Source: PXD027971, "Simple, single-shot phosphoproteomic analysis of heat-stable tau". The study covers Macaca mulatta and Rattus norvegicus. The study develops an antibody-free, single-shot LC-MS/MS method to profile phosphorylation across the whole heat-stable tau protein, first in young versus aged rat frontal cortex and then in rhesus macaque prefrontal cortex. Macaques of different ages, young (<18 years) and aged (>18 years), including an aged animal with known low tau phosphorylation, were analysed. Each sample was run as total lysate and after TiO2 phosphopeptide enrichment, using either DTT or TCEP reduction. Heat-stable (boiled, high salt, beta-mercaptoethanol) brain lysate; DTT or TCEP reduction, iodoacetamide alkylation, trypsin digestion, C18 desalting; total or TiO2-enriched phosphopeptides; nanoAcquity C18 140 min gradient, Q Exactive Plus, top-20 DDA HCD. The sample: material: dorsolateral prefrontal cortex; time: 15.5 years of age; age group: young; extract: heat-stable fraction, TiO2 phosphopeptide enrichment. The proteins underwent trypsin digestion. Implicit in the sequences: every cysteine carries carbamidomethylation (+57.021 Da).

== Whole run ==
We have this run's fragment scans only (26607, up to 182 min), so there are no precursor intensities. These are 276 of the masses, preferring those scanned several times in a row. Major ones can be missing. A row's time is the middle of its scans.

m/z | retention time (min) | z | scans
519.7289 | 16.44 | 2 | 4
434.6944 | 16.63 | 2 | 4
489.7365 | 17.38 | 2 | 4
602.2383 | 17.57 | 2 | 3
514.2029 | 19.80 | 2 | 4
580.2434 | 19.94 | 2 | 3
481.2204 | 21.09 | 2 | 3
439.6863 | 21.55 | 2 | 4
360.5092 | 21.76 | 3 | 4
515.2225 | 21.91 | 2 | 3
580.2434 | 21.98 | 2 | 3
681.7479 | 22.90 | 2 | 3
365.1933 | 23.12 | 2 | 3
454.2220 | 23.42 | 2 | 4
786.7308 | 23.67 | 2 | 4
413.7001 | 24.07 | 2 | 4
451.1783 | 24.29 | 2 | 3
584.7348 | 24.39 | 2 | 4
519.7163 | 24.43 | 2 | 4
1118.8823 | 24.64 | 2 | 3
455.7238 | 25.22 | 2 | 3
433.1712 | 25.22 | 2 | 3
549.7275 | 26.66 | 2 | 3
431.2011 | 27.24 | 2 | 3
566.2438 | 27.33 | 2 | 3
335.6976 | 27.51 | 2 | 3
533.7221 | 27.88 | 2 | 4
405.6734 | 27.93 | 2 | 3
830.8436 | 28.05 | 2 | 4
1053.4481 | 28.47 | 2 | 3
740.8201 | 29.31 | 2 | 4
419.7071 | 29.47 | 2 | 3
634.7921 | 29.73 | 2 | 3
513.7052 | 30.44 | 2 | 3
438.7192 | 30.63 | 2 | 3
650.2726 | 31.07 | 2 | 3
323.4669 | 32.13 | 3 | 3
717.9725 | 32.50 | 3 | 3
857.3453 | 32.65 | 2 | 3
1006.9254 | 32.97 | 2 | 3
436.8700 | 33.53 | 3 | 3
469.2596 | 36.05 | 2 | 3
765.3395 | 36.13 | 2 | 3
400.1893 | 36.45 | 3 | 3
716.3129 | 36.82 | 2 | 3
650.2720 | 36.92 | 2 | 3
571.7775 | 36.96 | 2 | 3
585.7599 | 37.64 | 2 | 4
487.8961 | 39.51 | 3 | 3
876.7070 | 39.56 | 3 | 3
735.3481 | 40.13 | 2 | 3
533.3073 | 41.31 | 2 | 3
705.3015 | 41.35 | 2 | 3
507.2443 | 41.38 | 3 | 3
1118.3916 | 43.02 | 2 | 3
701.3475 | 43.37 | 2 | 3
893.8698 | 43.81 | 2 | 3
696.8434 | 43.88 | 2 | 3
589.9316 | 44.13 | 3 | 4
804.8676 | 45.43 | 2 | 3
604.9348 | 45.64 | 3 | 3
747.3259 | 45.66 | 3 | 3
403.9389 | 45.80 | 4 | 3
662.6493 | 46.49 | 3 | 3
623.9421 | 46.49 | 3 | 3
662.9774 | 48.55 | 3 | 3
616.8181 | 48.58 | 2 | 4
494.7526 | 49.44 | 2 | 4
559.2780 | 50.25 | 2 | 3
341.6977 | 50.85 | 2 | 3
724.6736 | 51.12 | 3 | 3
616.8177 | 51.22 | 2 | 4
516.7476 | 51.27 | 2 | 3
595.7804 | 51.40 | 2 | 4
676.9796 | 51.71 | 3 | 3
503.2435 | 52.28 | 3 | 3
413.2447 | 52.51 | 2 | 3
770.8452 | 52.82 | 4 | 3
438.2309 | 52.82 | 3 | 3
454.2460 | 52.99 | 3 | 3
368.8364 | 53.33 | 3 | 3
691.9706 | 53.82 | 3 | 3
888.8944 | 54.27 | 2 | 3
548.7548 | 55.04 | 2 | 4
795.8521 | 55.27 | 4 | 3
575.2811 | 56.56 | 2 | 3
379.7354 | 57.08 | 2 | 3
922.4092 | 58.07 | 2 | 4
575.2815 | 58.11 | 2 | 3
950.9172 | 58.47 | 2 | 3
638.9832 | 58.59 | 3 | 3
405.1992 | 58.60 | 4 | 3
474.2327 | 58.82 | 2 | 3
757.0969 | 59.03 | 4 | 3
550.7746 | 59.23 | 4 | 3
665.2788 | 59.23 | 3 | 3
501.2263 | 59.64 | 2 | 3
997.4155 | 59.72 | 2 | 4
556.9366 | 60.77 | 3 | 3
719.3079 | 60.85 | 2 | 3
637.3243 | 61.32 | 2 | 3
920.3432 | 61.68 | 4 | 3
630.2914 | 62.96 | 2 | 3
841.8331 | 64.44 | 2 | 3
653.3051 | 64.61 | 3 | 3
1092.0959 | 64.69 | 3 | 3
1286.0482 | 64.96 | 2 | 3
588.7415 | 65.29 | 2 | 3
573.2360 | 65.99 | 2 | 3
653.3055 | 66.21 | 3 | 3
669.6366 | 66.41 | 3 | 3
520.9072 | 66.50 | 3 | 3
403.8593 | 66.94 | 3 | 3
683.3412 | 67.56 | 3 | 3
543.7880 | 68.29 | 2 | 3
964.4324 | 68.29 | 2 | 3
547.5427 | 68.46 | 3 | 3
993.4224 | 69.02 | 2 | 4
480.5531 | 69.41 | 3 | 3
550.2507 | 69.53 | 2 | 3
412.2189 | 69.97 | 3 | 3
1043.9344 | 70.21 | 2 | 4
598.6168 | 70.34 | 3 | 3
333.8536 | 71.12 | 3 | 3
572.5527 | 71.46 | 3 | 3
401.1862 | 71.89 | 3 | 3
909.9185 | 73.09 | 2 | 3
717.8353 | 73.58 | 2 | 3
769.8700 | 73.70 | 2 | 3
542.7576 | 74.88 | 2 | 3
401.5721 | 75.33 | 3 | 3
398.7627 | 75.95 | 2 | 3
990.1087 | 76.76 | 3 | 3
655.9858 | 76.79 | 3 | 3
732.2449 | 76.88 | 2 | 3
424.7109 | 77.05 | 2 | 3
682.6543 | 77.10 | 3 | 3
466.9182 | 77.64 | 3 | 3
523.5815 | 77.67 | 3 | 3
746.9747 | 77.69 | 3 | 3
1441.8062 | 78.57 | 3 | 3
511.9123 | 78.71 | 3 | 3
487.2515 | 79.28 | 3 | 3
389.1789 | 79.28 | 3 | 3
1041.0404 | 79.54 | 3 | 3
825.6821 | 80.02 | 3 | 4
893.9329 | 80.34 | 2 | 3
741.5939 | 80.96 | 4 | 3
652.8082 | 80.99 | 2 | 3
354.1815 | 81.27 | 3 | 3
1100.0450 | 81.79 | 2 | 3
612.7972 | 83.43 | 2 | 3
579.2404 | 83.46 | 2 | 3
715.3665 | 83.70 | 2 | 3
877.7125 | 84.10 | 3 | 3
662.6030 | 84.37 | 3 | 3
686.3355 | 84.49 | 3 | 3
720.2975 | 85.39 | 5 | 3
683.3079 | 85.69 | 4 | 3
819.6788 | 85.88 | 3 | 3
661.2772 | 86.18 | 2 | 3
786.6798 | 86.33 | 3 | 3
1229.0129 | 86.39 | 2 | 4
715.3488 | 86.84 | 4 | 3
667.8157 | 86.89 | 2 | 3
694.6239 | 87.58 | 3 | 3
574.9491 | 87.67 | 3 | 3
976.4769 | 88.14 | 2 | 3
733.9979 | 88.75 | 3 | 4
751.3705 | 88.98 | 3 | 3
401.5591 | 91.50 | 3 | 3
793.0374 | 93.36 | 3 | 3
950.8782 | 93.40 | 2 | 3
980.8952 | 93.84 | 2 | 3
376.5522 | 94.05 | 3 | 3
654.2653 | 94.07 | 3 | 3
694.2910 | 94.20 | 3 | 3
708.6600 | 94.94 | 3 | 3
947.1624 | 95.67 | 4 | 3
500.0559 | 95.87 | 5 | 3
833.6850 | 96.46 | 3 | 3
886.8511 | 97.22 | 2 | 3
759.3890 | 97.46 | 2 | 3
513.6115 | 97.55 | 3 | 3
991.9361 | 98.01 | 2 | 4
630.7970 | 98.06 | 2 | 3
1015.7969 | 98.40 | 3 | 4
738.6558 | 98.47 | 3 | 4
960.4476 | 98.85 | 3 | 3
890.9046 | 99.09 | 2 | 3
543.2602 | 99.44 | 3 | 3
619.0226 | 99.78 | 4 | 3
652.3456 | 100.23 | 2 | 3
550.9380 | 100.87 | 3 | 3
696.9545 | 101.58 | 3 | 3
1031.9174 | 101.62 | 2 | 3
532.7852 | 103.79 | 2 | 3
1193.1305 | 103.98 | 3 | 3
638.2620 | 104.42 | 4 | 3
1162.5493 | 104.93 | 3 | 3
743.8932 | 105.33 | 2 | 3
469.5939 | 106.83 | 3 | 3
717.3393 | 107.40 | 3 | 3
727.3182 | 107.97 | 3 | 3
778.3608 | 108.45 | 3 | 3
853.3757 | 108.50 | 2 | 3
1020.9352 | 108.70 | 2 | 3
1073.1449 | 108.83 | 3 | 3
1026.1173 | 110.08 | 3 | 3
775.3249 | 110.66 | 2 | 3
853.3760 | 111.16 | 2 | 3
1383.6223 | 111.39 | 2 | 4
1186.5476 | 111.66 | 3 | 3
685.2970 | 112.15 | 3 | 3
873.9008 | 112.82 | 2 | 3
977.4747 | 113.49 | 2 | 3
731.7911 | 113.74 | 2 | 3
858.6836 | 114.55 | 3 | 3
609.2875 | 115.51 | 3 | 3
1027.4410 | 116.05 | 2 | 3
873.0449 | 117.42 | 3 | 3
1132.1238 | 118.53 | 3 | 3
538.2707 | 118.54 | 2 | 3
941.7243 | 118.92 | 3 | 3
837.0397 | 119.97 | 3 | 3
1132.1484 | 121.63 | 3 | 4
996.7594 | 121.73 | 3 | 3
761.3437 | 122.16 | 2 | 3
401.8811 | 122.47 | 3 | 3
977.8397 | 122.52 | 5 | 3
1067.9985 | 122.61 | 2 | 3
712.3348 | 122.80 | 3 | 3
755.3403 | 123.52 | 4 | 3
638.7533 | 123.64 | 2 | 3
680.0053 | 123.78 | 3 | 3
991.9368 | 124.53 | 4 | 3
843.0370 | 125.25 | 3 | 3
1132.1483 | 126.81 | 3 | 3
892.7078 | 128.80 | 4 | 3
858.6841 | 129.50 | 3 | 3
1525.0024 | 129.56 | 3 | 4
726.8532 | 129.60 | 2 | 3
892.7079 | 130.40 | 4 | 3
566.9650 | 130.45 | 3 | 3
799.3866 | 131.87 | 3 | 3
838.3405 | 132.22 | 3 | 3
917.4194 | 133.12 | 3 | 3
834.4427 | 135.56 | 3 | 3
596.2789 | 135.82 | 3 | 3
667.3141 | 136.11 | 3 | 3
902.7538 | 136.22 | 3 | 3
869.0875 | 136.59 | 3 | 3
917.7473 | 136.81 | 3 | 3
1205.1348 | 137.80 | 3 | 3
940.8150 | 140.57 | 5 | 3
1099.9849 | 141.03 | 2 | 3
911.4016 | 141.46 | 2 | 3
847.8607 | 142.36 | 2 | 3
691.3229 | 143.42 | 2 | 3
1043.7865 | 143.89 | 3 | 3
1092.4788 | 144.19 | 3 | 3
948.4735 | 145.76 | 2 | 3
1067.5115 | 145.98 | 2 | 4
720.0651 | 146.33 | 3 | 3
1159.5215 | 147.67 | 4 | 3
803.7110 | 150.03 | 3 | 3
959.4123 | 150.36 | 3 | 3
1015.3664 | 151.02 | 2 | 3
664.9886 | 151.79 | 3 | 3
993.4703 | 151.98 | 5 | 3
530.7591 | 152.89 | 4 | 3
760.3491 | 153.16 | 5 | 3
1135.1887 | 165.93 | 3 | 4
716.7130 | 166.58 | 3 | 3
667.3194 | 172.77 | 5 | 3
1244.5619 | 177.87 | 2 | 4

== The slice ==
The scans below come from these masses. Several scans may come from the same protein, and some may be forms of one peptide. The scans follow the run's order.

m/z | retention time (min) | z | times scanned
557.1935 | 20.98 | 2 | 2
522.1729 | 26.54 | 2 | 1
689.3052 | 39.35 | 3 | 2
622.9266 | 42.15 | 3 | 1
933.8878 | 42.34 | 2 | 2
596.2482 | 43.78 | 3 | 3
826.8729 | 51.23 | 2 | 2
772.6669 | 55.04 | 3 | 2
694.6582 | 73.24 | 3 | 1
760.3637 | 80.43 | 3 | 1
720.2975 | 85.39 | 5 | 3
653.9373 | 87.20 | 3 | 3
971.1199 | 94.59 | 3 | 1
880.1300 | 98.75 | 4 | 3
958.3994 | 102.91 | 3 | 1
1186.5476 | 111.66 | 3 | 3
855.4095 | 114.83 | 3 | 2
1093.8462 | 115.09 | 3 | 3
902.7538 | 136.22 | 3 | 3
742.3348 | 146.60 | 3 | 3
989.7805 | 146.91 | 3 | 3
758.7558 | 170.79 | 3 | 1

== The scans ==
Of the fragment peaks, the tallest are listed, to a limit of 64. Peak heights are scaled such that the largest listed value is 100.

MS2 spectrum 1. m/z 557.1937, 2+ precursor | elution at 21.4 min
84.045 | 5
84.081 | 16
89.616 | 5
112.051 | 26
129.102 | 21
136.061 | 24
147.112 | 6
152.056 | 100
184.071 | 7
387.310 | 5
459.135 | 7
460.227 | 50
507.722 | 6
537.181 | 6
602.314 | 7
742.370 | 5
Marked peaks: no assignments
Matches: no reliable match

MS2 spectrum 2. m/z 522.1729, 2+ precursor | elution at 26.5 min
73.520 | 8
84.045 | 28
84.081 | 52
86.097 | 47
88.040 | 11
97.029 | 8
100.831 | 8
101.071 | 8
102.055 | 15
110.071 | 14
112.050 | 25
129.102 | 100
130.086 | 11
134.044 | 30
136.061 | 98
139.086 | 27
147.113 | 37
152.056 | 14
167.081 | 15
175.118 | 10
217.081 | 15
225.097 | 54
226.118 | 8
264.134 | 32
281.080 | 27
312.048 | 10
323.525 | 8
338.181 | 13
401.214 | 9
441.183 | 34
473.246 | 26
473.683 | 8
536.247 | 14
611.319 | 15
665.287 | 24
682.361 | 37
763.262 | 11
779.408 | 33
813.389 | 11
Marked peaks: 134.04 (y1 +D) | 281.08 (y2 +M(ox)) | 225.10 (b2 +SH) | 338.18 (b3 +I) | 763.26 (b6 +S(ph)EE) | 217.08 (y2-CH4SO) | 536.25 (b5-H3PO4) | 665.29 (b6-H3PO4) | 84.05 (immonium E-H2O) | 86.10 (immonium L/I) | 88.04 (immonium D) | 102.06 (immonium E) | 110.07 (immonium H)
Matches:
- SHIS(ph)EEM(ox)D (prob. 0.99)

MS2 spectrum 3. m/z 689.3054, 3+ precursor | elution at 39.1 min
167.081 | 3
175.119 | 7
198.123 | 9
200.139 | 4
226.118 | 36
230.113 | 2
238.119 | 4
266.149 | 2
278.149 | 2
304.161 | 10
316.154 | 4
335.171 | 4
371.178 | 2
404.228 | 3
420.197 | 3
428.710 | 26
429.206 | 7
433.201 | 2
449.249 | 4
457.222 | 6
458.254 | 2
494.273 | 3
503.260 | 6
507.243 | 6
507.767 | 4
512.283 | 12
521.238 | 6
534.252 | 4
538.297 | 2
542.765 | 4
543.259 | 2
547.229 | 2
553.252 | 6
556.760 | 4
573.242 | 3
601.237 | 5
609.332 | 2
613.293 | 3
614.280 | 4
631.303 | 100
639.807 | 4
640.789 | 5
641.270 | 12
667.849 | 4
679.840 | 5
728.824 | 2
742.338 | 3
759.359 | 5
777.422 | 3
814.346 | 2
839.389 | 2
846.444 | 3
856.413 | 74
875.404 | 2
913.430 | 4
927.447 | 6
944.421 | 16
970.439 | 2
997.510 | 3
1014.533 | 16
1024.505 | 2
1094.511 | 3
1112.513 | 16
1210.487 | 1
Marked peaks: 175.12 (y1 +R) | 304.16 (y2 +E) | 433.20 (y3 +E) | 534.25 (y4 +T) | 631.30 (y5 +P) | 316.15 (y5^2+) | 759.36 (y6 +Q) | 856.41 (y7 +P) | 428.71 (y7^2+) | 927.45 (y8 +A) | 1024.51 (y9 +P) | 728.82 (y13^2+) | 200.14 (b2 +AK) | 875.40 (b8) | 1210.49 (b11 +S(ph)PA) | 613.29 (y5-H2O) | 614.28 (y5-NH3) | 742.34 (y6-NH3) | 371.18 (y6-H2O^2+) | 839.39 (y7-NH3) | 420.20 (y7-NH3^2+) | 679.84 (y13-H3PO4^2+) | 512.28 (b5-H3PO4) | 609.33 (b6-H3PO4) | 777.42 (b8-H3PO4) | 944.42 (b9-H3PO4) | 521.24 (b10-H3PO4^2+) | 1112.51 (b11-H3PO4) | 556.76 (b11-H3PO4^2+) | 198.12 (PQ-CO internal) | 226.12 (PQ internal) | 230.11 (TQ internal) | 266.15 (PPA internal) | 601.24 (PPAS(ph)PA internal)
Matches:
- AKTQT(ph)PPAS(ph)PAPQPTEER (prob. 0.80)
- AKT(ph)QTPPAS(ph)PAPQPTEER (prob. 0.15)

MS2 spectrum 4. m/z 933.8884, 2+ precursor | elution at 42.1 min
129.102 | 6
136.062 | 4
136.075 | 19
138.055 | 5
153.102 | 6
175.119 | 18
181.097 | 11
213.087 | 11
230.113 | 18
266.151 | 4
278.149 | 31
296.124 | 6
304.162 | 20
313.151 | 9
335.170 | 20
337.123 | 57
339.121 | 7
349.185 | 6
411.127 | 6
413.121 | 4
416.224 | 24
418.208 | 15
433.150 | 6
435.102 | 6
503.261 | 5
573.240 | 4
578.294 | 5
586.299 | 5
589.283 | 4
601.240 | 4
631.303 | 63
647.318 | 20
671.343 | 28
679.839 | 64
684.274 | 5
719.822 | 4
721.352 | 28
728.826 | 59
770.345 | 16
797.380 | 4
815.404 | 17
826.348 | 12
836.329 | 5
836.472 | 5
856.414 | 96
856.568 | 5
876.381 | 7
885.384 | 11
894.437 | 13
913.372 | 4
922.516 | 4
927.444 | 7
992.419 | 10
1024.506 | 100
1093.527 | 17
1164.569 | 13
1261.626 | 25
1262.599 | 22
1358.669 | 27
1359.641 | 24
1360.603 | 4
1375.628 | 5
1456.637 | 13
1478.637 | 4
Marked peaks: 175.12 (y1 +R) | 304.16 (y2 +E) | 631.30 (y5 +PTE) | 856.41 (y7 +PQ) | 927.44 (y8 +A) | 1024.51 (y9 +P) | 1456.64 (y13) | 728.83 (y13^2+) | 230.11 (b2 +TQ) | 411.13 (b3 +T(ph)) | 1093.53 (y10-H3PO4) | 1164.57 (y11-H3PO4) | 1261.63 (y12-H3PO4) | 1358.67 (y13-H3PO4) | 679.84 (y13-H3PO4^2+) | 719.82 (y13-H2O^2+) | 770.35 (y14-H3PO4^2+) | 213.09 (b2-NH3) | 313.15 (b3-H3PO4) | 578.29 (b6-H3PO4) | 913.37 (b9-H3PO4) | 266.15 (PPA internal) | 433.15 (PPAS(ph) internal) | 601.24 (PPAS(ph)PA internal)
Matches:
- TQT(ph)PPAS(ph)PAPQPTEER (prob. 0.99)

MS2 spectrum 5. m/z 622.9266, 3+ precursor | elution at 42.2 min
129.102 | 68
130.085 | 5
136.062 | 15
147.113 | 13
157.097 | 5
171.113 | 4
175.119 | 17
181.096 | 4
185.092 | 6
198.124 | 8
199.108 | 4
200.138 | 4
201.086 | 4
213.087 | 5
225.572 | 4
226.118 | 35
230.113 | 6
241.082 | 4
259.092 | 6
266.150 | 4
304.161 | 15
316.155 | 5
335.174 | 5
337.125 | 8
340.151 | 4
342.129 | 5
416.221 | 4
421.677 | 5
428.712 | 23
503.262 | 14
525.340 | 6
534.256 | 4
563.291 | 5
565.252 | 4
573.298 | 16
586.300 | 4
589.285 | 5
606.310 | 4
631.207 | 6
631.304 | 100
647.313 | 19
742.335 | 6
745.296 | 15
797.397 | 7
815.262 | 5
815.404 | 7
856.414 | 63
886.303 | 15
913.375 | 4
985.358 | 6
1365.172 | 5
Same neutral mass as scan 4, in a different charge state and at about the same time. The peaks in common include scan 4's b2, y1, y2, y5 and y7.
Marked peaks: 175.12 (y1 +R) | 304.16 (y2 +E) | 534.26 (y4 +TE) | 631.30 (y5 +P) | 316.16 (y5^2+) | 856.41 (y7 +PQ) | 428.71 (y7^2+) | 230.11 (b2 +TQ) | 742.34 (y6-NH3) | 213.09 (b2-NH3) | 745.30 (b7-H3PO4) | 913.38 (b9-H3PO4) | 171.11 (PT-CO internal) | 181.10 (PT-H2O internal) | 198.12 (PQ-CO internal) | 199.11 (PT internal) | 226.12 (PQ internal) | 241.08 (EE-H2O internal) | 259.09 (EE internal) | 266.15 (PPA internal)
Matches:
- TQT(ph)PPAS(ph)PAPQPTEER (prob. 0.90)

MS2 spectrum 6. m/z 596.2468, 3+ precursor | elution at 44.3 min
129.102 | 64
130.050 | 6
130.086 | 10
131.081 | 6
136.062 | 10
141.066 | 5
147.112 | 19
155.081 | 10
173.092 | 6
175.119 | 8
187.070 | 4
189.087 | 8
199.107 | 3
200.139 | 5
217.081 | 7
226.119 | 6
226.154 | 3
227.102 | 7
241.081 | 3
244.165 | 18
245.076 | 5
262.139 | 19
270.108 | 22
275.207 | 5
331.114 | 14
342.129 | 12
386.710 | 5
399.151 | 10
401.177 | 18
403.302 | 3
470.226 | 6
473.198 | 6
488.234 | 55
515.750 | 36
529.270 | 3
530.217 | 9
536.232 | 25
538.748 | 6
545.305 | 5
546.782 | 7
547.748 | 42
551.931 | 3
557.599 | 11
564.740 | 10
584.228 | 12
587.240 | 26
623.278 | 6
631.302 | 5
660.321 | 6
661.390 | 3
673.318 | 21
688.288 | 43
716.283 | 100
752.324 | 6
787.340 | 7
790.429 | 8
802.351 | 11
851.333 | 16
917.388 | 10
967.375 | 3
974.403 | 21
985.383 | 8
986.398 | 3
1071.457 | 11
Marked peaks: 147.11 (y1 +K) | 262.14 (y2 +D) | 488.23 (y4 +PE) | 673.32 (y6 +GQ) | 802.35 (y7 +E) | 917.39 (y8 +D) | 974.40 (y9 +G) | 1071.46 (y10 +P) | 536.23 (y10^2+) | 401.18 (b3 +RED) | 530.22 (b4 +E) | 587.24 (b5 +G) | 716.28 (b6 +E) | 985.38 (b9 +PGD) | 129.10 (y1-H2O) | 130.09 (y1-NH3) | 470.23 (y4-H2O) | 967.38 (b9-H2O) | 688.29 (a6) | 155.08 (PG internal) | 187.07 (EG internal) | 199.11 (EP-CO internal) | 217.08 (ED-CO internal) | 226.12 (QP internal) | 227.10 (EP internal) | 245.08 (ED internal) | 270.11 (PGD internal) | 342.13 (PED internal) | 399.15 (EPGD internal) | 584.23 (PGDEGQ internal)
Matches:
- REDEGEPGDEGQPEDK (prob. 0.90)

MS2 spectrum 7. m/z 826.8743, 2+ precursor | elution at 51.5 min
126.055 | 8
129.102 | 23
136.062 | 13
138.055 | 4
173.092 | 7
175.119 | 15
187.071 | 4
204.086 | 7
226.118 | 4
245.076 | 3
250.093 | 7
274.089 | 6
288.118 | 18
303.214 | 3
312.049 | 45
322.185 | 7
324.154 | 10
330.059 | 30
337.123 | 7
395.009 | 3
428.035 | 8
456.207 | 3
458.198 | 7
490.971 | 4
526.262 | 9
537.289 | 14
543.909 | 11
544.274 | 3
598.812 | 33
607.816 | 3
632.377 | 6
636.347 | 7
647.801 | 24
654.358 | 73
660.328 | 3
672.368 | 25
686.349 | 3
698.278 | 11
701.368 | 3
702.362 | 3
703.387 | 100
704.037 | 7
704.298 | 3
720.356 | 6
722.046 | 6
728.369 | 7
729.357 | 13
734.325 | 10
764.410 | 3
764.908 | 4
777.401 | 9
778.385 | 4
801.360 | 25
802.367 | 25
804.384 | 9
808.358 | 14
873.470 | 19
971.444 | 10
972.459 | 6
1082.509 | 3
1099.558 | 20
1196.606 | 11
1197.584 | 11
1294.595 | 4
Marked peaks: 175.12 (y1 +R) | 537.29 (y4 +PHQ) | 971.44 (y8) | 1294.60 (y11 +PPE) | 647.80 (y11^2+) | 173.09 (b2 +TA) | 288.12 (b3 +D) | 456.21 (b5 +AP) | 873.47 (y8-H3PO4) | 1099.56 (y10-H3PO4) | 598.81 (y11-H3PO4^2+) | 324.15 (PPE internal)
Matches:
- TADAPPEPAVS(ph)PHQR (prob. 0.99)

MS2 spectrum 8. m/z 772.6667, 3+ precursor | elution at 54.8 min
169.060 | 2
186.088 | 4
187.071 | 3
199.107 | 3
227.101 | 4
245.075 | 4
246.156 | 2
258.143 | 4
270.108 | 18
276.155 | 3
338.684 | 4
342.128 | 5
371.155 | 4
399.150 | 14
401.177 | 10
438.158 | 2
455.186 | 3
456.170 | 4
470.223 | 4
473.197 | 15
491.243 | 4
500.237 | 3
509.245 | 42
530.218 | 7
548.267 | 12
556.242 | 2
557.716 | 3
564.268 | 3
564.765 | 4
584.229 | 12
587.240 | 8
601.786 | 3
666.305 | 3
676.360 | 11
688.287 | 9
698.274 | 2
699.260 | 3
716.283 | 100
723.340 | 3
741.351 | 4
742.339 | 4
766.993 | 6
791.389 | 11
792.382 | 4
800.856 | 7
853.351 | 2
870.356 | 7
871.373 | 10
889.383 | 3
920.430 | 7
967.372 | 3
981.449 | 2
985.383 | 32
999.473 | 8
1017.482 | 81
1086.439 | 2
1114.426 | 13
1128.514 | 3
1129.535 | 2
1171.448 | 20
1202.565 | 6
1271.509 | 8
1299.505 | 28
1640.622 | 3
Compared with scan 6, the neutral mass is about 529.26 Da heavier. Recurring here: that scan's b3, b4, b5, b6 and b9. Moved by the same mass, divided by the ion's charge: that scan's y1 to 676.36 (y6 here), y2 to 791.39 (y7 here), y4 to 1017.48 (y9 here), y6 to 1202.57 (y11 here), y10^2+ to 800.86 (y15^2+ here).
Marked peaks: 276.16 (y2 +EK) | 491.24 (y4 +SQ) | 548.27 (y5 +G) | 676.36 (y6 +K) | 338.68 (y6^2+) | 791.39 (y7 +D) | 920.43 (y8 +E) | 1017.48 (y9 +P) | 509.25 (y9^2+) | 1202.57 (y11 +GQ) | 601.79 (y11^2+) | 666.31 (y12^2+ +E) | 800.86 (y15^2+ +PGD) | 401.18 (b3 +RED) | 530.22 (b4 +E) | 587.24 (b5 +G) | 716.28 (b6 +E) | 870.36 (b8 +PG) | 985.38 (b9 +D) | 1114.43 (b10 +E) | 557.72 (b10^2+) | 1171.45 (b11 +G) | 1299.51 (b12 +Q) | 1640.62 (b15 +PED) | 258.14 (y2-H2O) | 999.47 (y9-H2O) | 500.24 (y9-H2O^2+) | 1128.51 (y10-NH3) | 564.27 (y10-H2O^2+) | 564.77 (y10-NH3^2+) | 698.27 (b6-H2O) | 699.26 (b6-NH3) | 967.37 (b9-H2O) | 688.29 (a6) | 1271.51 (a12) | 766.99 (parent-NH3^3+) | 169.06 (EG-H2O internal) | 186.09 (GQ internal) | 187.07 (EG internal) | 199.11 (EP-CO internal) | 227.10 (EP internal) | 245.08 (ED internal) | 270.11 (PGD internal) | 342.13 (PED internal) | 399.15 (EPGD internal) | 456.17 (PGDEG internal) | 470.22 (PEDK internal) | 584.23 (PGDEGQ internal)
Matches:
- REDEGEPGDEGQPEDKGSQEK (prob. 0.99)

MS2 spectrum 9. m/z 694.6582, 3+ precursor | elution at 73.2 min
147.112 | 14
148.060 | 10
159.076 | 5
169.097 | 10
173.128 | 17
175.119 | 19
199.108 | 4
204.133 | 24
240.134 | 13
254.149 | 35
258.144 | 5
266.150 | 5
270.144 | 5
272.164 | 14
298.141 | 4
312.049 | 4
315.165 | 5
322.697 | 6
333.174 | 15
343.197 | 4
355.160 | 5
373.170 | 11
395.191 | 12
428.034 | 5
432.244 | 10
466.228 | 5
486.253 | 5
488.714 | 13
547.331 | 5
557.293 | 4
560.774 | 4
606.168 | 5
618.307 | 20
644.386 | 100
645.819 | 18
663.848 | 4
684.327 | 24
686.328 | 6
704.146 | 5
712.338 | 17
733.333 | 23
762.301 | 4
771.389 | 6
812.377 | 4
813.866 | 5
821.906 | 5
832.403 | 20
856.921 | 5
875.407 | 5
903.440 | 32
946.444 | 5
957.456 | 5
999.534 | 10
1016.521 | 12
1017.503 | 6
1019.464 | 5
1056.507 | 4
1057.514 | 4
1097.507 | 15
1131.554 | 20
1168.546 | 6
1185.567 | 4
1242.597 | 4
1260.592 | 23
Marked peaks: 175.12 (y1 +R) | 547.33 (y4 +PFK) | 644.39 (y5 +P) | 322.70 (y5^2+) | 1097.51 (y9) | 1168.55 (y10 +A) | 712.34 (y13^2+ +GPT) | 159.08 (b2 +AS) | 343.20 (b4 +IA) | 999.53 (y9-H3PO4) | 856.92 (y17-H3PO4^2+) | 254.15 (b3-H2O) | 270.14 (PTA internal)
Matches:
- ASIANSDGPTAGSQT(ph)PPFKR (prob. 0.55)
- ASIANSDGPTAGS(ph)QTPPFKR (prob. 0.30)

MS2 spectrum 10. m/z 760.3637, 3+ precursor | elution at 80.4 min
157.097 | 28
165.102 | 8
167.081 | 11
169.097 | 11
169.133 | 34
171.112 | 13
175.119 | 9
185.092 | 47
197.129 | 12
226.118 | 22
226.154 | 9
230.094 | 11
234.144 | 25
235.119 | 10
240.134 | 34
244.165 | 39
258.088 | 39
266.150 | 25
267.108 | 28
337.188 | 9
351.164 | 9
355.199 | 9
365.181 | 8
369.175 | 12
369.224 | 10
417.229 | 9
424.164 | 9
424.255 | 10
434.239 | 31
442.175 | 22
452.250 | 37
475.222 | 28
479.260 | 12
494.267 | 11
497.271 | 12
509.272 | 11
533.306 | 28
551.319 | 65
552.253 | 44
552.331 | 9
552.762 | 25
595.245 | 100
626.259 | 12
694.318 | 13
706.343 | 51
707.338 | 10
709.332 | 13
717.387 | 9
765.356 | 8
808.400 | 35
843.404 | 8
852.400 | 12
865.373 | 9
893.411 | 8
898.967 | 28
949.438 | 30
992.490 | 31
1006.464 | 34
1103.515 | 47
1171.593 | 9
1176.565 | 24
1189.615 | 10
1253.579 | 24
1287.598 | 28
Marked peaks: 244.17 (y2 +PK) | 595.25 (y5 +PSS(ph)) | 694.32 (y6 +V) | 765.36 (y7 +A) | 949.44 (y9 +PS) | 475.22 (y9^2+) | 1006.46 (y10 +G) | 1103.52 (y11 +P) | 552.25 (y11^2+) | 1287.60 (y13 +PS) | 197.13 (b2 +VP) | 452.25 (b5 +PAS) | 551.32 (b6 +V) | 808.40 (b8 +PC) | 992.49 (b10 +PS) | 1176.57 (b12 +PS) | 226.15 (y2-H2O) | 157.10 (y3-H3PO4^2+) | 497.27 (y5-H3PO4) | 1189.62 (y13-H3PO4) | 434.24 (b5-H2O) | 533.31 (b6-H2O) | 169.13 (a2) | 424.26 (a5) | 167.08 (PS-H2O internal) | 169.10 (PA internal) | 171.11 (AV internal) | 185.09 (PS internal) | 230.09 (PC-CO internal) | 258.09 (PC internal) | 266.15 (PPA internal) | 355.20 (PASV internal) | 369.18 (PSPS internal) | 442.18 (PCPS internal) | 509.27 (PGPSAV internal) | 626.26 (PCPSPS internal)
Matches:
- VPPASVPCPSPSPGPSAVPSS(ph)PK (prob. 0.95)
- VPPASVPCPSPSPGPSAVPS(ph)SPK (prob. 0.05)

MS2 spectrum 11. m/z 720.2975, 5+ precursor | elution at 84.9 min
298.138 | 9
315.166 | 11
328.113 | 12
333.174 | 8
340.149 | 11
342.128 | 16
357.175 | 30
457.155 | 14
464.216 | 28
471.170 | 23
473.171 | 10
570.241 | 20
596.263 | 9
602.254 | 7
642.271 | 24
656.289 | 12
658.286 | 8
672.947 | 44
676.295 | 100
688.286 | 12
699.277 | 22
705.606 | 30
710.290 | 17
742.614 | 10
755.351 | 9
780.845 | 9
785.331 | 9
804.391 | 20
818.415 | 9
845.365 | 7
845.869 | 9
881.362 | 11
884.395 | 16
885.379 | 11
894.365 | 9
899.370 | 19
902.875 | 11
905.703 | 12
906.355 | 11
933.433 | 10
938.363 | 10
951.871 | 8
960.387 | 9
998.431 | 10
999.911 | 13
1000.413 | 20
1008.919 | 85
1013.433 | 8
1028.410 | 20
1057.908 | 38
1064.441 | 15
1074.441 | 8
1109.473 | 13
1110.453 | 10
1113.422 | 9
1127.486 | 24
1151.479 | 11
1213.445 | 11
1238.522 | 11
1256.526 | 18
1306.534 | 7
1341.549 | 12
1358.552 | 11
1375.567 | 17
Marked peaks: 333.17 (y3 +EGK) | 464.22 (y4 +M) | 676.30 (y6 +PD) | 804.39 (y7 +K) | 933.43 (y8 +E) | 596.26 (y10^2+ +EE) | 1306.53 (y11 +D) | 894.37 (y15^2+) | 951.87 (y16^2+ +D) | 1057.91 (y18^2+ +PD) | 705.61 (y18^3+) | 938.36 (y24^3+) | 357.18 (b3 +NLE) | 315.17 (y3-H2O) | 658.29 (y6-H2O) | 1375.57 (y12-H3PO4) | 688.29 (y12-H3PO4^2+) | 780.85 (y14-H3PO4^2+) | 845.37 (y15-H3PO4^2+) | 902.88 (y16-H3PO4^2+) | 960.39 (y17-H3PO4^2+) | 1008.92 (y18-H3PO4^2+) | 1113.42 (y19-H2O^2+) | 340.15 (b3-NH3) | 1109.47 (b10-NH3) | 1238.52 (b11-NH3) | 328.11 (PDD internal) | 342.13 (PED internal) | 457.16 (EPDD internal) | 471.17 (PEDE internal) | 473.17 (PDME internal) | 570.24 (PEDEV internal) | 642.27 (PDDEGK internal) | 699.28 (PEDEVE internal) | 845.87 (y15-H3PO4^2+ M+1)
Matches:
- NLENEGKPEDEVEPDDEGKS(ph)DEEEKPDMEGK (prob. 0.99)

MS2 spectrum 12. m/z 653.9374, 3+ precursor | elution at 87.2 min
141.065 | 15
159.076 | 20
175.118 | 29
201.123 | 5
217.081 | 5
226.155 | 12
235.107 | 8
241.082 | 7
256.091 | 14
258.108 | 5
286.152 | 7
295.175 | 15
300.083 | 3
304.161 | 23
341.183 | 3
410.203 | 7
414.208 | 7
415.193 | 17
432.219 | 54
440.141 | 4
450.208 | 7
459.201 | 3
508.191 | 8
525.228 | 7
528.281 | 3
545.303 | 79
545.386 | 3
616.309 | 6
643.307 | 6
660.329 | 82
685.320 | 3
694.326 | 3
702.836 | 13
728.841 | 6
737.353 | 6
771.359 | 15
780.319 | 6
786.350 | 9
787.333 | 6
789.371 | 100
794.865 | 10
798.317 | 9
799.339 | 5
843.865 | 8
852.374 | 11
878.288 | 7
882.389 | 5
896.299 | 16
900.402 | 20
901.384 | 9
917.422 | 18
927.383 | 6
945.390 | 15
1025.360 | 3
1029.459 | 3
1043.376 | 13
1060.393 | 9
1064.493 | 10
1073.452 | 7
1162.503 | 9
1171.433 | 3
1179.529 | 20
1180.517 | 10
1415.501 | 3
Marked peaks: 175.12 (y1 +R) | 304.16 (y2 +E) | 432.22 (y3 +Q) | 545.30 (y4 +L) | 660.33 (y5 +D) | 789.37 (y6 +E) | 917.42 (y7 +Q) | 1064.49 (y8 +F) | 1179.53 (y9 +D) | 702.84 (y11^2+ +PK) | 786.35 (y12^2+ +S(ph)) | 843.87 (y13^2+ +D) | 159.08 (b2 +GT) | 896.30 (b8) | 1043.38 (b9 +F) | 1171.43 (b10 +Q) | 1415.50 (b12 +ED) | 286.15 (y2-H2O) | 414.21 (y3-H2O) | 415.19 (y3-NH3) | 528.28 (y4-NH3) | 643.31 (y5-NH3) | 771.36 (y6-H2O) | 900.40 (y7-NH3) | 450.21 (y7-H2O^2+) | 1162.50 (y9-NH3) | 694.33 (y11-NH3^2+) | 737.35 (y12-H3PO4^2+) | 794.87 (y13-H3PO4^2+) | 852.37 (y14-H3PO4^2+) | 141.07 (b2-H2O) | 256.09 (b3-H2O) | 798.32 (b8-H3PO4) | 878.29 (b8-H2O) | 440.14 (b8-NH3^2+) | 945.39 (b9-H3PO4) | 1025.36 (b9-H2O) | 1073.45 (b10-H3PO4) | 217.08 (TD internal) | 226.16 (PK internal) | 258.11 (QE internal) | 341.18 (PKD internal) | 616.31 (PKDFQ internal)
Matches:
- GTDDS(ph)PKDFQEDLQER (prob. 0.99)

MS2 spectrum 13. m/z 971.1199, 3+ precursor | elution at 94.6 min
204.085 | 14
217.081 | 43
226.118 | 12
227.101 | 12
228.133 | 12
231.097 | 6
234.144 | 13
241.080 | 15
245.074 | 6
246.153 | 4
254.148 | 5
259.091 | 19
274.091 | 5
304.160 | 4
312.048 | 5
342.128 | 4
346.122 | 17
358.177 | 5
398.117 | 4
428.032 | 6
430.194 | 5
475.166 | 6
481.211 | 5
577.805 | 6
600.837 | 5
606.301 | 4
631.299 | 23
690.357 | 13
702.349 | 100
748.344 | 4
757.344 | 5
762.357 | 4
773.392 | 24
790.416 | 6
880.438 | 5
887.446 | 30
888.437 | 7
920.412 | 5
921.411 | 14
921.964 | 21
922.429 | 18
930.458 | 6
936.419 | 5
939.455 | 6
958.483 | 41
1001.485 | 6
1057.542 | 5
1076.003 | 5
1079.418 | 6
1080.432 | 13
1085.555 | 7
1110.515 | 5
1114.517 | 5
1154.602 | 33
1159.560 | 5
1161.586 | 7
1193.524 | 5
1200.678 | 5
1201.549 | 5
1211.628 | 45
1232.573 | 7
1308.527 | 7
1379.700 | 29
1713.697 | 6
Marked peaks: 234.14 (y2 +SK) | 773.39 (y7) | 887.45 (y8 +N) | 958.48 (y9 +A) | 1057.54 (y10 +V) | 1154.60 (y11 +P) | 577.81 (y11^2+) | 1211.63 (y12 +G) | 1379.70 (y14 +PA) | 690.36 (y14^2+) | 930.46 (y18^2+) | 217.08 (b2 +SE) | 346.12 (b3 +E) | 475.17 (b4 +E) | 921.96 (y18-NH3^2+) | 1159.56 (y22-H2O^2+) | 226.12 (PAG internal) | 227.10 (PE internal) | 231.10 (ET internal) | 241.08 (EE-H2O internal) | 254.15 (GPV internal) | 259.09 (EE internal) | 481.21 (THQN internal)
Matches:
- SEEETS(ph)PLVTHQNPAGPVANAPELESK (prob. 0.80)
- SEEET(ph)SPLVTHQNPAGPVANAPELESK (prob. 0.10)

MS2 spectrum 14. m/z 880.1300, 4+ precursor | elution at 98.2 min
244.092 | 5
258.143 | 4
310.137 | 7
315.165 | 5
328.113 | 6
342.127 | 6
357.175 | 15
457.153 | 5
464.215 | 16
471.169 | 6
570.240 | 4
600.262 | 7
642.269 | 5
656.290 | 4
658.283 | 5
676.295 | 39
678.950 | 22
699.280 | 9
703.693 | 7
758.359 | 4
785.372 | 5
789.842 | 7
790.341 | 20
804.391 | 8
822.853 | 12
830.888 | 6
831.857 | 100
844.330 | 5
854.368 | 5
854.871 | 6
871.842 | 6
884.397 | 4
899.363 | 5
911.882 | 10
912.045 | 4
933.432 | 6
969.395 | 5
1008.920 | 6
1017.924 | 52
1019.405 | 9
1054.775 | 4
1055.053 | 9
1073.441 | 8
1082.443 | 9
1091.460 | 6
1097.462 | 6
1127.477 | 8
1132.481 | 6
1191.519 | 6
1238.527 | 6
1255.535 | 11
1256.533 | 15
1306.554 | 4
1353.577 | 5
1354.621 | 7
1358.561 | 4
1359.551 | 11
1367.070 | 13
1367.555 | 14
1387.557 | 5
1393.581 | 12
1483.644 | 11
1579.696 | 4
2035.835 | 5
Relative to scan 11, the neutral mass is about 79.96 Da lighter. Recurring here: that scan's b3, y4, y6, y7, y8 and y11. Shifted by that mass, divided by the ion's charge: scan 11's y15^2+ to 854.37, y16^2+ to 911.88, y18^2+ to 1017.92, y18^3+ to 678.95.
Marked peaks: 464.22 (y4) | 676.30 (y6 +PD) | 804.39 (y7 +K) | 933.43 (y8 +E) | 1191.52 (y10 +EE) | 1306.55 (y11 +D) | 1393.58 (y12 +S) | 789.84 (y14^2+ +GK) | 854.37 (y15^2+ +E) | 911.88 (y16^2+ +D) | 969.40 (y17^2+ +D) | 1017.92 (y18^2+ +P) | 678.95 (y18^3+) | 1082.44 (y19^2+ +E) | 1367.07 (y24^2+) | 1097.46 (y29^3+) | 357.18 (b3 +NLE) | 600.26 (b5 +NE) | 785.37 (b7 +GK) | 1255.54 (b11) | 1354.62 (b12 +V) | 1483.64 (b13 +E) | 315.17 (y3-H2O) | 658.28 (y6-H2O) | 1008.92 (y18-H2O^2+) | 1073.44 (y19-H2O^2+) | 1358.56 (y24-NH3^2+) | 1238.53 (b11-NH3) | 244.09 (EN internal) | 258.14 (EK internal) | 328.11 (PDD internal) | 342.13 (PED internal) | 457.15 (EPDD internal) | 471.17 (PEDE internal) | 570.24 (PEDEV internal) | 642.27 (PDDEGK internal) | 699.28 (PEDEVE internal) | 854.87 (y15^2+ M+1) | 1256.53 (b11 M+1)
Matches:
- NLENEGKPEDEVEPDDEGKSDEEEKPDMEGK (prob. 0.99)

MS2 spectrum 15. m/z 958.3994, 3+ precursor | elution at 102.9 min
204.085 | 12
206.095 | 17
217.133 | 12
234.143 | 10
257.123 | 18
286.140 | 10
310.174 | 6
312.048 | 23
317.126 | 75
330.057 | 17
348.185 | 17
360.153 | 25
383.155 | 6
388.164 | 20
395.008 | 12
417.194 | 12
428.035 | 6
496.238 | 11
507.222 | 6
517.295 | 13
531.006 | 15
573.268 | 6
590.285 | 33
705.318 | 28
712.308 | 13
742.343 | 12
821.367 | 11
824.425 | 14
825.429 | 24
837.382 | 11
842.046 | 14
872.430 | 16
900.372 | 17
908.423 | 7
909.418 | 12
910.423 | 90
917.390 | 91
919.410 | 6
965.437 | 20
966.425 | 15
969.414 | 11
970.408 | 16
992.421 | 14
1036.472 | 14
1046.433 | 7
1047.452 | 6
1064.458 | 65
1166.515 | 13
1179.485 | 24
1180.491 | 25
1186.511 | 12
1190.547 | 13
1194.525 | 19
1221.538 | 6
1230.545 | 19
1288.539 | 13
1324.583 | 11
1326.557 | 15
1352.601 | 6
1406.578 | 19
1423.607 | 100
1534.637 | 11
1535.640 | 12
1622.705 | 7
Marked peaks: 234.14 (y2 +SK) | 348.19 (y3 +N) | 590.29 (y5 +NQ) | 705.32 (y6 +D) | 917.39 (y8 +PD) | 1064.46 (y9 +F) | 1179.49 (y10 +D) | 1326.56 (y11 +F) | 1423.61 (y12 +P) | 712.31 (y12^2+) | 1622.71 (y14 +AQ) | 317.13 (b3 +MGQ) | 388.16 (b4 +A) | 573.27 (y5-NH3) | 900.37 (y8-NH3) | 1406.58 (y12-NH3) | 1534.64 (y13-NH3) | 1194.53 (y22-H3PO4^2+) | 1352.60 (b14-H3PO4) | 257.12 (GQA internal) | 360.15 (PFD internal) | 507.22 (PFDF internal) | 1180.49 (y10 M+1) | 1535.64 (y13-NH3 M+1)
Matches:
- MGQAGS(ph)TISNSHAQPFDFPDDNQNSK (prob. 0.25)
- MGQAGSTISNS(ph)HAQPFDFPDDNQNSK (prob. 0.25)
- MGQAGSTIS(ph)NSHAQPFDFPDDNQNSK (prob. 0.20)
- MGQAGST(ph)ISNSHAQPFDFPDDNQNSK (prob. 0.20)

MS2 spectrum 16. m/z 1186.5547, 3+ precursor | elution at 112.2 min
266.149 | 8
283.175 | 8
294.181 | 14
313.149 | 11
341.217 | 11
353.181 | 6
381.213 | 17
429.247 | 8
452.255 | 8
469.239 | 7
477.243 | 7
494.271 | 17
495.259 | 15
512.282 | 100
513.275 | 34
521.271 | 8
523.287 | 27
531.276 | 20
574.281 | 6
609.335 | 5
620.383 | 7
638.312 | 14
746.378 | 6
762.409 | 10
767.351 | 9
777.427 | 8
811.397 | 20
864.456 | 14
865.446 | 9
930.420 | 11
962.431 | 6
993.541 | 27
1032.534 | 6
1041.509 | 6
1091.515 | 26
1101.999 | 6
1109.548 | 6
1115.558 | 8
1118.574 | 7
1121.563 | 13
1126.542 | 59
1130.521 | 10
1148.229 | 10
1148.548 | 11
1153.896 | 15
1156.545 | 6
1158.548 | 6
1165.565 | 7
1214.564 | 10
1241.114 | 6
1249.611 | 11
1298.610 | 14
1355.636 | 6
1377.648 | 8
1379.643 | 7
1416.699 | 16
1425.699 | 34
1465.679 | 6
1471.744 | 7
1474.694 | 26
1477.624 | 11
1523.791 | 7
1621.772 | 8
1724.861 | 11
Marked peaks: 294.18 (y2 +FK) | 381.21 (y3 +S) | 452.26 (y4 +A) | 523.29 (y5 +A) | 638.31 (y6 +D) | 767.35 (y7 +E) | 930.42 (y8 +Y) | 1126.54 (y10 +PV) | 1477.62 (y13 +PSS(ph)) | 1102.00 (y19^2+) | 1214.56 (y21^2+ +PQ) | 1298.61 (y23^2+ +PA) | 1377.65 (y25^2+ +AS) | 1474.69 (y27^2+ +PP) | 429.25 (b4) | 962.43 (b9) | 1130.52 (b11 +PA) | 1355.64 (b13 +PQ) | 1379.64 (y13-H3PO4) | 1165.57 (y21-H3PO4^2+) | 1249.61 (y23-H3PO4^2+) | 1425.70 (y27-H3PO4^2+) | 1465.68 (y27-H2O^2+) | 283.18 (b3-H2O) | 512.28 (b5-H3PO4) | 609.34 (b6-H3PO4) | 777.43 (b8-H3PO4) | 864.46 (b9-H3PO4) | 1032.53 (b11-H3PO4) | 1153.90 (parent-H3PO4^3+) | 266.15 (PPA internal) | 353.18 (PPAS internal) | 521.27 (PPASPA internal)
Matches:
- AKTQT(ph)PPASPAPQPTEERLPSS(ph)PVYEDAASFK (prob. 0.70)
- AKTQT(ph)PPASPAPQPTEERLPS(ph)SPVYEDAASFK (prob. 0.10)

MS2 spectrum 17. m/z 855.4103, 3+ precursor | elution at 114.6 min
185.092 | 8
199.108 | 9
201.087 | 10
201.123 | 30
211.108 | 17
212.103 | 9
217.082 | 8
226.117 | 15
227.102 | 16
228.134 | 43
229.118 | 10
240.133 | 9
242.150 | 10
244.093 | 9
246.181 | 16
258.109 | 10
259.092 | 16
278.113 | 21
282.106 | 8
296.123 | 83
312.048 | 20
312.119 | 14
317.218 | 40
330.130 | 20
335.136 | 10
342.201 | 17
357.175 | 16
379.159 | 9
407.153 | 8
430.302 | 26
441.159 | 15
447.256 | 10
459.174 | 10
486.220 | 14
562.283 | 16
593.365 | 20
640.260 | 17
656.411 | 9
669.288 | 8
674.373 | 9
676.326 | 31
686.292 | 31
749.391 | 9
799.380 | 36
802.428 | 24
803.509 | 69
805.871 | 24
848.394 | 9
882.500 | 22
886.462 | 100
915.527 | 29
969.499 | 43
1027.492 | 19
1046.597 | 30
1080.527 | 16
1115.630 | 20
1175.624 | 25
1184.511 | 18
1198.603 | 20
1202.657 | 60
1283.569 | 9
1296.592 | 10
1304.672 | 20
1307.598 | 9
Marked peaks: 447.26 (y4) | 562.28 (y5 +D) | 676.33 (y6 +N) | 886.46 (y8 +PL) | 1296.59 (y11 +TQT(ph)) | 228.13 (b2 +VQ) | 357.18 (b3 +E) | 486.22 (b4 +E) | 686.29 (b6 +AE) | 799.38 (b7 +I) | 1027.49 (b9 +LD) | 969.50 (y9-H3PO4) | 1198.60 (y11-H3PO4) | 211.11 (b2-NH3) | 312.12 (EEA-H2O internal) | 330.13 (EEA internal) | 342.20 (ILD internal) | 459.17 (EEAE internal)
Matches:
- VQEEAEILDIQTQT(ph)PLNDQATK (prob. 0.98)
Another precursor seems to contribute: YGGEEEDQPIYLAVK [z=2] - 246.18 (y2) | 278.11 (b3) | 317.22 (y3) | 407.15 (b4) | 430.30 (y4) | 593.37 (y5) | 1175.62 (y10) | 1304.67 (y11)

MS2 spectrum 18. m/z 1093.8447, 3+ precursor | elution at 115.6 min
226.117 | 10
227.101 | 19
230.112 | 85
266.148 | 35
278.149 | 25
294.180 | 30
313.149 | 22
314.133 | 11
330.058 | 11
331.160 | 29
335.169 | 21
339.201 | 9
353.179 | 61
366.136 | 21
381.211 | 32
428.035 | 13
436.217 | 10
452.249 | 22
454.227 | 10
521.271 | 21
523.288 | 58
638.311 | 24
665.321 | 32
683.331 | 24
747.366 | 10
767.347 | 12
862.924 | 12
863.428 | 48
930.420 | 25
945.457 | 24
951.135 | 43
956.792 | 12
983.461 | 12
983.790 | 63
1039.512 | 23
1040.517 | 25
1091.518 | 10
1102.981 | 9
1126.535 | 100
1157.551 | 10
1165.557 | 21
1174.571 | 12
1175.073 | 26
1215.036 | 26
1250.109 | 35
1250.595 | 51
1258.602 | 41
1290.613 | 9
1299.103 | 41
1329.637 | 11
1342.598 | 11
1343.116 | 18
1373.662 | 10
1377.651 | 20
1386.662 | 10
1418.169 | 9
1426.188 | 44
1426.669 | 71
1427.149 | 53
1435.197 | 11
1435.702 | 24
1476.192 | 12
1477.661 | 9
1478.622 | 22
Marked peaks: 294.18 (y2 +FK) | 381.21 (y3 +S) | 452.25 (y4 +A) | 523.29 (y5 +A) | 638.31 (y6 +D) | 767.35 (y7 +E) | 930.42 (y8 +Y) | 1126.54 (y10 +PV) | 1377.65 (y25^2+) | 983.46 (y27^3+ +PP) | 230.11 (b2 +TQ) | 331.16 (b3 +T) | 683.33 (b7) | 1175.07 (b22^2+) | 1165.56 (y21-H3PO4^2+) | 313.15 (b3-H2O) | 314.13 (b3-NH3) | 665.32 (b7-H2O) | 1386.66 (b14-NH3) | 1329.64 (b25-H3PO4^2+) | 266.15 (PPA internal) | 353.18 (PPAS internal) | 521.27 (PPASPA internal) | 983.79 (y27^3+ M+1)
Matches:
- TQTPPASPAPQPTEERLPSS(ph)PVYEDAASFK picked at isotope +1 (prob. 0.50)
- TQTPPAS(ph)PAPQPTEERLPSSPVYEDAASFK picked at isotope +1 (prob. 0.20)
- TQTPPASPAPQPTEERLPS(ph)SPVYEDAASFK picked at isotope +1 (prob. 0.10)
- TQTPPAS(ph)PAPQ(deam)PTEERLPSSPVYEDAASFK (prob. 0.05)

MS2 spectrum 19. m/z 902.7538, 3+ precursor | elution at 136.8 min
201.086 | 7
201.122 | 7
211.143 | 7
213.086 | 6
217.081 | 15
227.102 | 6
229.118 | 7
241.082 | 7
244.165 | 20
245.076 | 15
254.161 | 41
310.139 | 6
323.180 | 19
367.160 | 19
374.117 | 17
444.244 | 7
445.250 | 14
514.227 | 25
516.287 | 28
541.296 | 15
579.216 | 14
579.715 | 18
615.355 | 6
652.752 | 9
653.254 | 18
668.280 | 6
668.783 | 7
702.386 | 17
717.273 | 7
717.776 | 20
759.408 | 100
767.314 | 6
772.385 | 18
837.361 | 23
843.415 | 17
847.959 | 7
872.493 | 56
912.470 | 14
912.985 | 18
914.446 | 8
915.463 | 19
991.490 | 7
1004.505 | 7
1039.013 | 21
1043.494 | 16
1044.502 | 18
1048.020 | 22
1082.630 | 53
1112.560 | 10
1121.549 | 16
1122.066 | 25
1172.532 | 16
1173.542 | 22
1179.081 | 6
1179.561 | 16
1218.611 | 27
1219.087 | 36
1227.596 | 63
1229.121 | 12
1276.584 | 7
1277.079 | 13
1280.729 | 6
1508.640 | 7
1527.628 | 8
Marked peaks: 445.25 (y5) | 516.29 (y6 +A) | 615.36 (y7 +V) | 702.39 (y8 +S) | 759.41 (y9 +G) | 872.49 (y10 +L) | 1082.63 (y12 +PI) | 1280.73 (y14 +PT) | 847.96 (y17^2+ +ERE) | 1276.58 (y24^2+) | 367.16 (b4) | 514.23 (b5 +F) | 1004.51 (y20-H3PO4^2+) | 1048.02 (y21-H3PO4^2+) | 1121.55 (y22-H3PO4^2+) | 1227.60 (y24-H3PO4^2+) | 211.14 (PI internal) | 213.09 (PD internal) | 217.08 (DE-CO internal) | 227.10 (EP internal) | 245.08 (DE internal) | 310.14 (PPD internal) | 374.12 (DEE internal) | 1277.08 (y24^2+ M+1)
Matches:
- GPPDFSS(ph)DEEREPTPILGSVAAAAGR (prob. 0.95)
- GPPDFS(ph)SDEEREPTPILGSVAAAAGR (prob. 0.05)

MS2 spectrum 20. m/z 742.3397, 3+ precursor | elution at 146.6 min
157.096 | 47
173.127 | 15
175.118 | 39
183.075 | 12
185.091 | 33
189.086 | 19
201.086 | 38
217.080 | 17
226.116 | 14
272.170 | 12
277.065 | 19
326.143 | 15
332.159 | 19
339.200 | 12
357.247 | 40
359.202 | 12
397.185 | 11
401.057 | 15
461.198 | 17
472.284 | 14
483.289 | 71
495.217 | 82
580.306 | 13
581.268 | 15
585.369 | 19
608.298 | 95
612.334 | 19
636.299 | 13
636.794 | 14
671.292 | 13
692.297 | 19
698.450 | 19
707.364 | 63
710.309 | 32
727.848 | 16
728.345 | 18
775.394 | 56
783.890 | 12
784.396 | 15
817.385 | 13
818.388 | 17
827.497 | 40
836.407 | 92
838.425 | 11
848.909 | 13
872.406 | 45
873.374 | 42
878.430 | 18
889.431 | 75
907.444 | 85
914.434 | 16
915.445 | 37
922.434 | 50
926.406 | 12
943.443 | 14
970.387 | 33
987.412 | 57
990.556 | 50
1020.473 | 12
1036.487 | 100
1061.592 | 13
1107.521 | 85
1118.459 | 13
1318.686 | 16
Marked peaks: no assignments
Matches: no confident match

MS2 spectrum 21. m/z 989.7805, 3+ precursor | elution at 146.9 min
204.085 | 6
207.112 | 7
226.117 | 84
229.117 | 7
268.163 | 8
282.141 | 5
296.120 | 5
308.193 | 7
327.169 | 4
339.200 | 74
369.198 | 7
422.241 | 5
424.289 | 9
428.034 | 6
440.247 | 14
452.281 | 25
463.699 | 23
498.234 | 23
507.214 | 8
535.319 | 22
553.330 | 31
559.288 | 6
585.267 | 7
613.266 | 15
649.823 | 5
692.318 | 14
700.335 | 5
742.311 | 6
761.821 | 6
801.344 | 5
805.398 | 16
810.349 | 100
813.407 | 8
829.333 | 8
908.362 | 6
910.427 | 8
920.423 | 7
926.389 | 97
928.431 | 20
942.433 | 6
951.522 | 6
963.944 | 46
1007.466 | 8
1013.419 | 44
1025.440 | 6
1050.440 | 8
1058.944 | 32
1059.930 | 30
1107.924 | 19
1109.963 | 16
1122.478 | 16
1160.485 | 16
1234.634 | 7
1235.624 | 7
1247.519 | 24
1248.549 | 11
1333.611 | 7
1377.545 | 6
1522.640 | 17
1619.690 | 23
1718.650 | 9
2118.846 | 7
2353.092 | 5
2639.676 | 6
Marked peaks: 369.20 (y3 +GHR) | 498.23 (y4 +E) | 613.27 (y5 +D) | 742.31 (y6 +E) | 829.33 (y7 +S) | 926.39 (y8 +P) | 463.70 (y8^2+) | 1013.42 (y9 +S) | 507.21 (y9^2+) | 1160.49 (y10 +F) | 1247.52 (y11 +S) | 1107.92 (y20^2+) | 1718.65 (y16-H3PO4) | 1058.94 (y20-H3PO4^2+) | 268.16 (PGL internal) | 339.20 (PQL internal) | 452.28 (PQLL internal) | 553.33 (PQLLT internal) | 585.27 (PGLMGE internal)
Matches:
- TVPQLLTPGLMGES(ph)SESFSPSEDEGHR (prob. 0.45)
- TVPQLLTPGLMGESS(ph)ESFSPSEDEGHR (prob. 0.45)

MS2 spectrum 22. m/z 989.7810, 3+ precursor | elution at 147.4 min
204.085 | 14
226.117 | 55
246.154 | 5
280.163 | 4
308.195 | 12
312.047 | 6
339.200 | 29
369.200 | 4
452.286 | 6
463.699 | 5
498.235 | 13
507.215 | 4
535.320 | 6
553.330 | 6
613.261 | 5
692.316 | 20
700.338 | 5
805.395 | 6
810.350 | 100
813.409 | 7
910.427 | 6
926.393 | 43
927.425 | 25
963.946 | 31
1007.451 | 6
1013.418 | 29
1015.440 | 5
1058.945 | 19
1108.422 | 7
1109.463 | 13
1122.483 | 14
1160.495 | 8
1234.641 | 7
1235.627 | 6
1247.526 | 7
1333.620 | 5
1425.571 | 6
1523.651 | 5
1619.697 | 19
Marked peaks: 369.20 (y3 +GHR) | 498.24 (y4 +E) | 613.26 (y5 +D) | 926.39 (y8 +PSE) | 463.70 (y8^2+) | 1013.42 (y9 +S) | 507.22 (y9^2+) | 1160.50 (y10 +F) | 1247.53 (y11 +S) | 1058.95 (y20-H3PO4^2+) | 1109.46 (y21-H3PO4^2+) | 280.16 (b3-H2O) | 339.20 (PQL internal) | 452.29 (PQLL internal) | 553.33 (PQLLT internal)
Matches:
- TVPQLLTPGLMGES(ph)SESFSPSEDEGHR (prob. 0.40)
- TVPQLLTPGLMGESS(ph)ESFSPSEDEGHR (prob. 0.40)
- TVPQLLT(ph)PGLMGESSESFSPSEDEGHR (prob. 0.05)

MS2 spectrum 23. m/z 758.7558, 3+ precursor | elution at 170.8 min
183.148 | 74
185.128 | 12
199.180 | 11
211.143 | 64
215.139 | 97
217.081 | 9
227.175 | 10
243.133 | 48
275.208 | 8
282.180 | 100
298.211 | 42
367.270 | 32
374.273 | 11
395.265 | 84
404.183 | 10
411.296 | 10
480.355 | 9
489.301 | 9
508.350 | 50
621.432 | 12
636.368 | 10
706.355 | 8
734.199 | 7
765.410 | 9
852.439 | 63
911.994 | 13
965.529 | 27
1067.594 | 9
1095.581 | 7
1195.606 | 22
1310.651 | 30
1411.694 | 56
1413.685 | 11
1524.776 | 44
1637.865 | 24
Marked peaks: 275.21 (y2 +KK) | 374.27 (y3 +V) | 489.30 (y4 +D) | 636.37 (y5 +F) | 765.41 (y6 +E) | 852.44 (y7 +S) | 965.53 (y8 +I) | 1195.61 (y10 +TE) | 1310.65 (y11 +D) | 1411.69 (y12 +T) | 706.36 (y12^2+) | 1524.78 (y13 +I) | 1637.87 (y14 +I) | 243.13 (b2 +IE) | 215.14 (a2) | 183.15 (PI-CO internal) | 185.13 (IA internal) | 199.18 (II-CO internal) | 211.14 (PI internal) | 217.08 (TD internal) | 227.18 (II internal) | 282.18 (PIA internal) | 298.21 (IAI internal) | 395.27 (PIAI internal) | 411.30 (IAII internal) | 508.35 (PIAII internal) | 621.43 (PIAIII internal)
Matches:
- IEPIAIIITDTEISEFDVKK (prob. 0.99)

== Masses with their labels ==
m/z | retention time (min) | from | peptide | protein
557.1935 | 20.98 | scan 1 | unlabelled | -
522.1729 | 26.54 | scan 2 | SHIS(ph)EEM(ox)D | Srsf1
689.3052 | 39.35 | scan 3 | AKTQT(ph)PPAS(ph)PAPQPTEER (site uncertain) | CTTN
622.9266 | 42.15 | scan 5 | TQT(ph)PPAS(ph)PAPQPTEER | CTTN
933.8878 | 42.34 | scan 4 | TQT(ph)PPAS(ph)PAPQPTEER | CTTN
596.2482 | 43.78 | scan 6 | REDEGEPGDEGQPEDK | TCEAL6
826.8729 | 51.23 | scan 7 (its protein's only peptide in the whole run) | TADAPPEPAVS(ph)PHQR | FAM171A1 (rests on one peptide)
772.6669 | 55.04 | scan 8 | REDEGEPGDEGQPEDKGSQEK | TCEAL6
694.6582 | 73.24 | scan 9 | ASIANSDGPTAGSQT(ph)PPFKR (site uncertain) | PHACTR2
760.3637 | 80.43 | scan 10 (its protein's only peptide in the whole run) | VPPASVPCPSPSPGPSAVPSS(ph)PK (site uncertain) | BAG3 (rests on one peptide)
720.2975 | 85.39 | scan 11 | NLENEGKPEDEVEPDDEGKS(ph)DEEEKPDMEGK | TCEAL6
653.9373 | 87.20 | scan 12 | GTDDS(ph)PKDFQEDLQER | TCEAL6
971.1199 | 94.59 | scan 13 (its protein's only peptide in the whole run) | SEEETS(ph)PLVTHQNPAGPVANAPELESK (site uncertain) | SLC1A4 (rests on one peptide)
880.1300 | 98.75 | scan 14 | NLENEGKPEDEVEPDDEGKSDEEEKPDMEGK | TCEAL6
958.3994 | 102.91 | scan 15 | MGQAGS(ph)TISNSHAQPFDFPDDNQNSK (site uncertain) | GJA1
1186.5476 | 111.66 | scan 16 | AKTQT(ph)PPASPAPQPTEERLPSS(ph)PVYEDAASFK (site uncertain) | CTTN
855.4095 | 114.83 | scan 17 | VQEEAEILDIQTQT(ph)PLNDQATK | AKAP5
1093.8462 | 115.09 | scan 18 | TQTPPASPAPQPTEERLPSS(ph)PVYEDAASFK picked at isotope +1 (modification uncertain) | CTTN
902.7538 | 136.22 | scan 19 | GPPDFSS(ph)DEEREPTPILGSVAAAAGR (site uncertain) | TMPO
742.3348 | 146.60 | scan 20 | unlabelled | -
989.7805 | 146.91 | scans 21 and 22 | TVPQLLTPGLMGES(ph)SESFSPSEDEGHR (site uncertain) | PHACTR2
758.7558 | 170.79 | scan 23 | IEPIAIIITDTEISEFDVKK | AKAP5

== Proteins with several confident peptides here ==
- Scans 3, 4, 5, 16 and 18: 4 peptides of Src substrate cortactin (CTTN, A0A1D5RDP4). These scans cover residues 413-444 of its 566 residues.
- Scans 6, 8, 11, 12 and 14: 4 peptides of Transcription elongation factor A like 6 (TCEAL6, F6V1R2). These scans cover residues 11-41, 48-68 and 117-132 of its 200 residues.
- Scans 9, 21 and 22: 2 peptides of Phosphatase and actin regulator (PHACTR2, F7GEF0). These scans cover residues 79-98 and 478-504 of its 702 residues.
- Scans 17 and 23: 2 peptides of A-kinase anchor protein 5 (AKAP5, H9EXM2). These scans cover residues 154-175 and 335-354 of its 427 residues.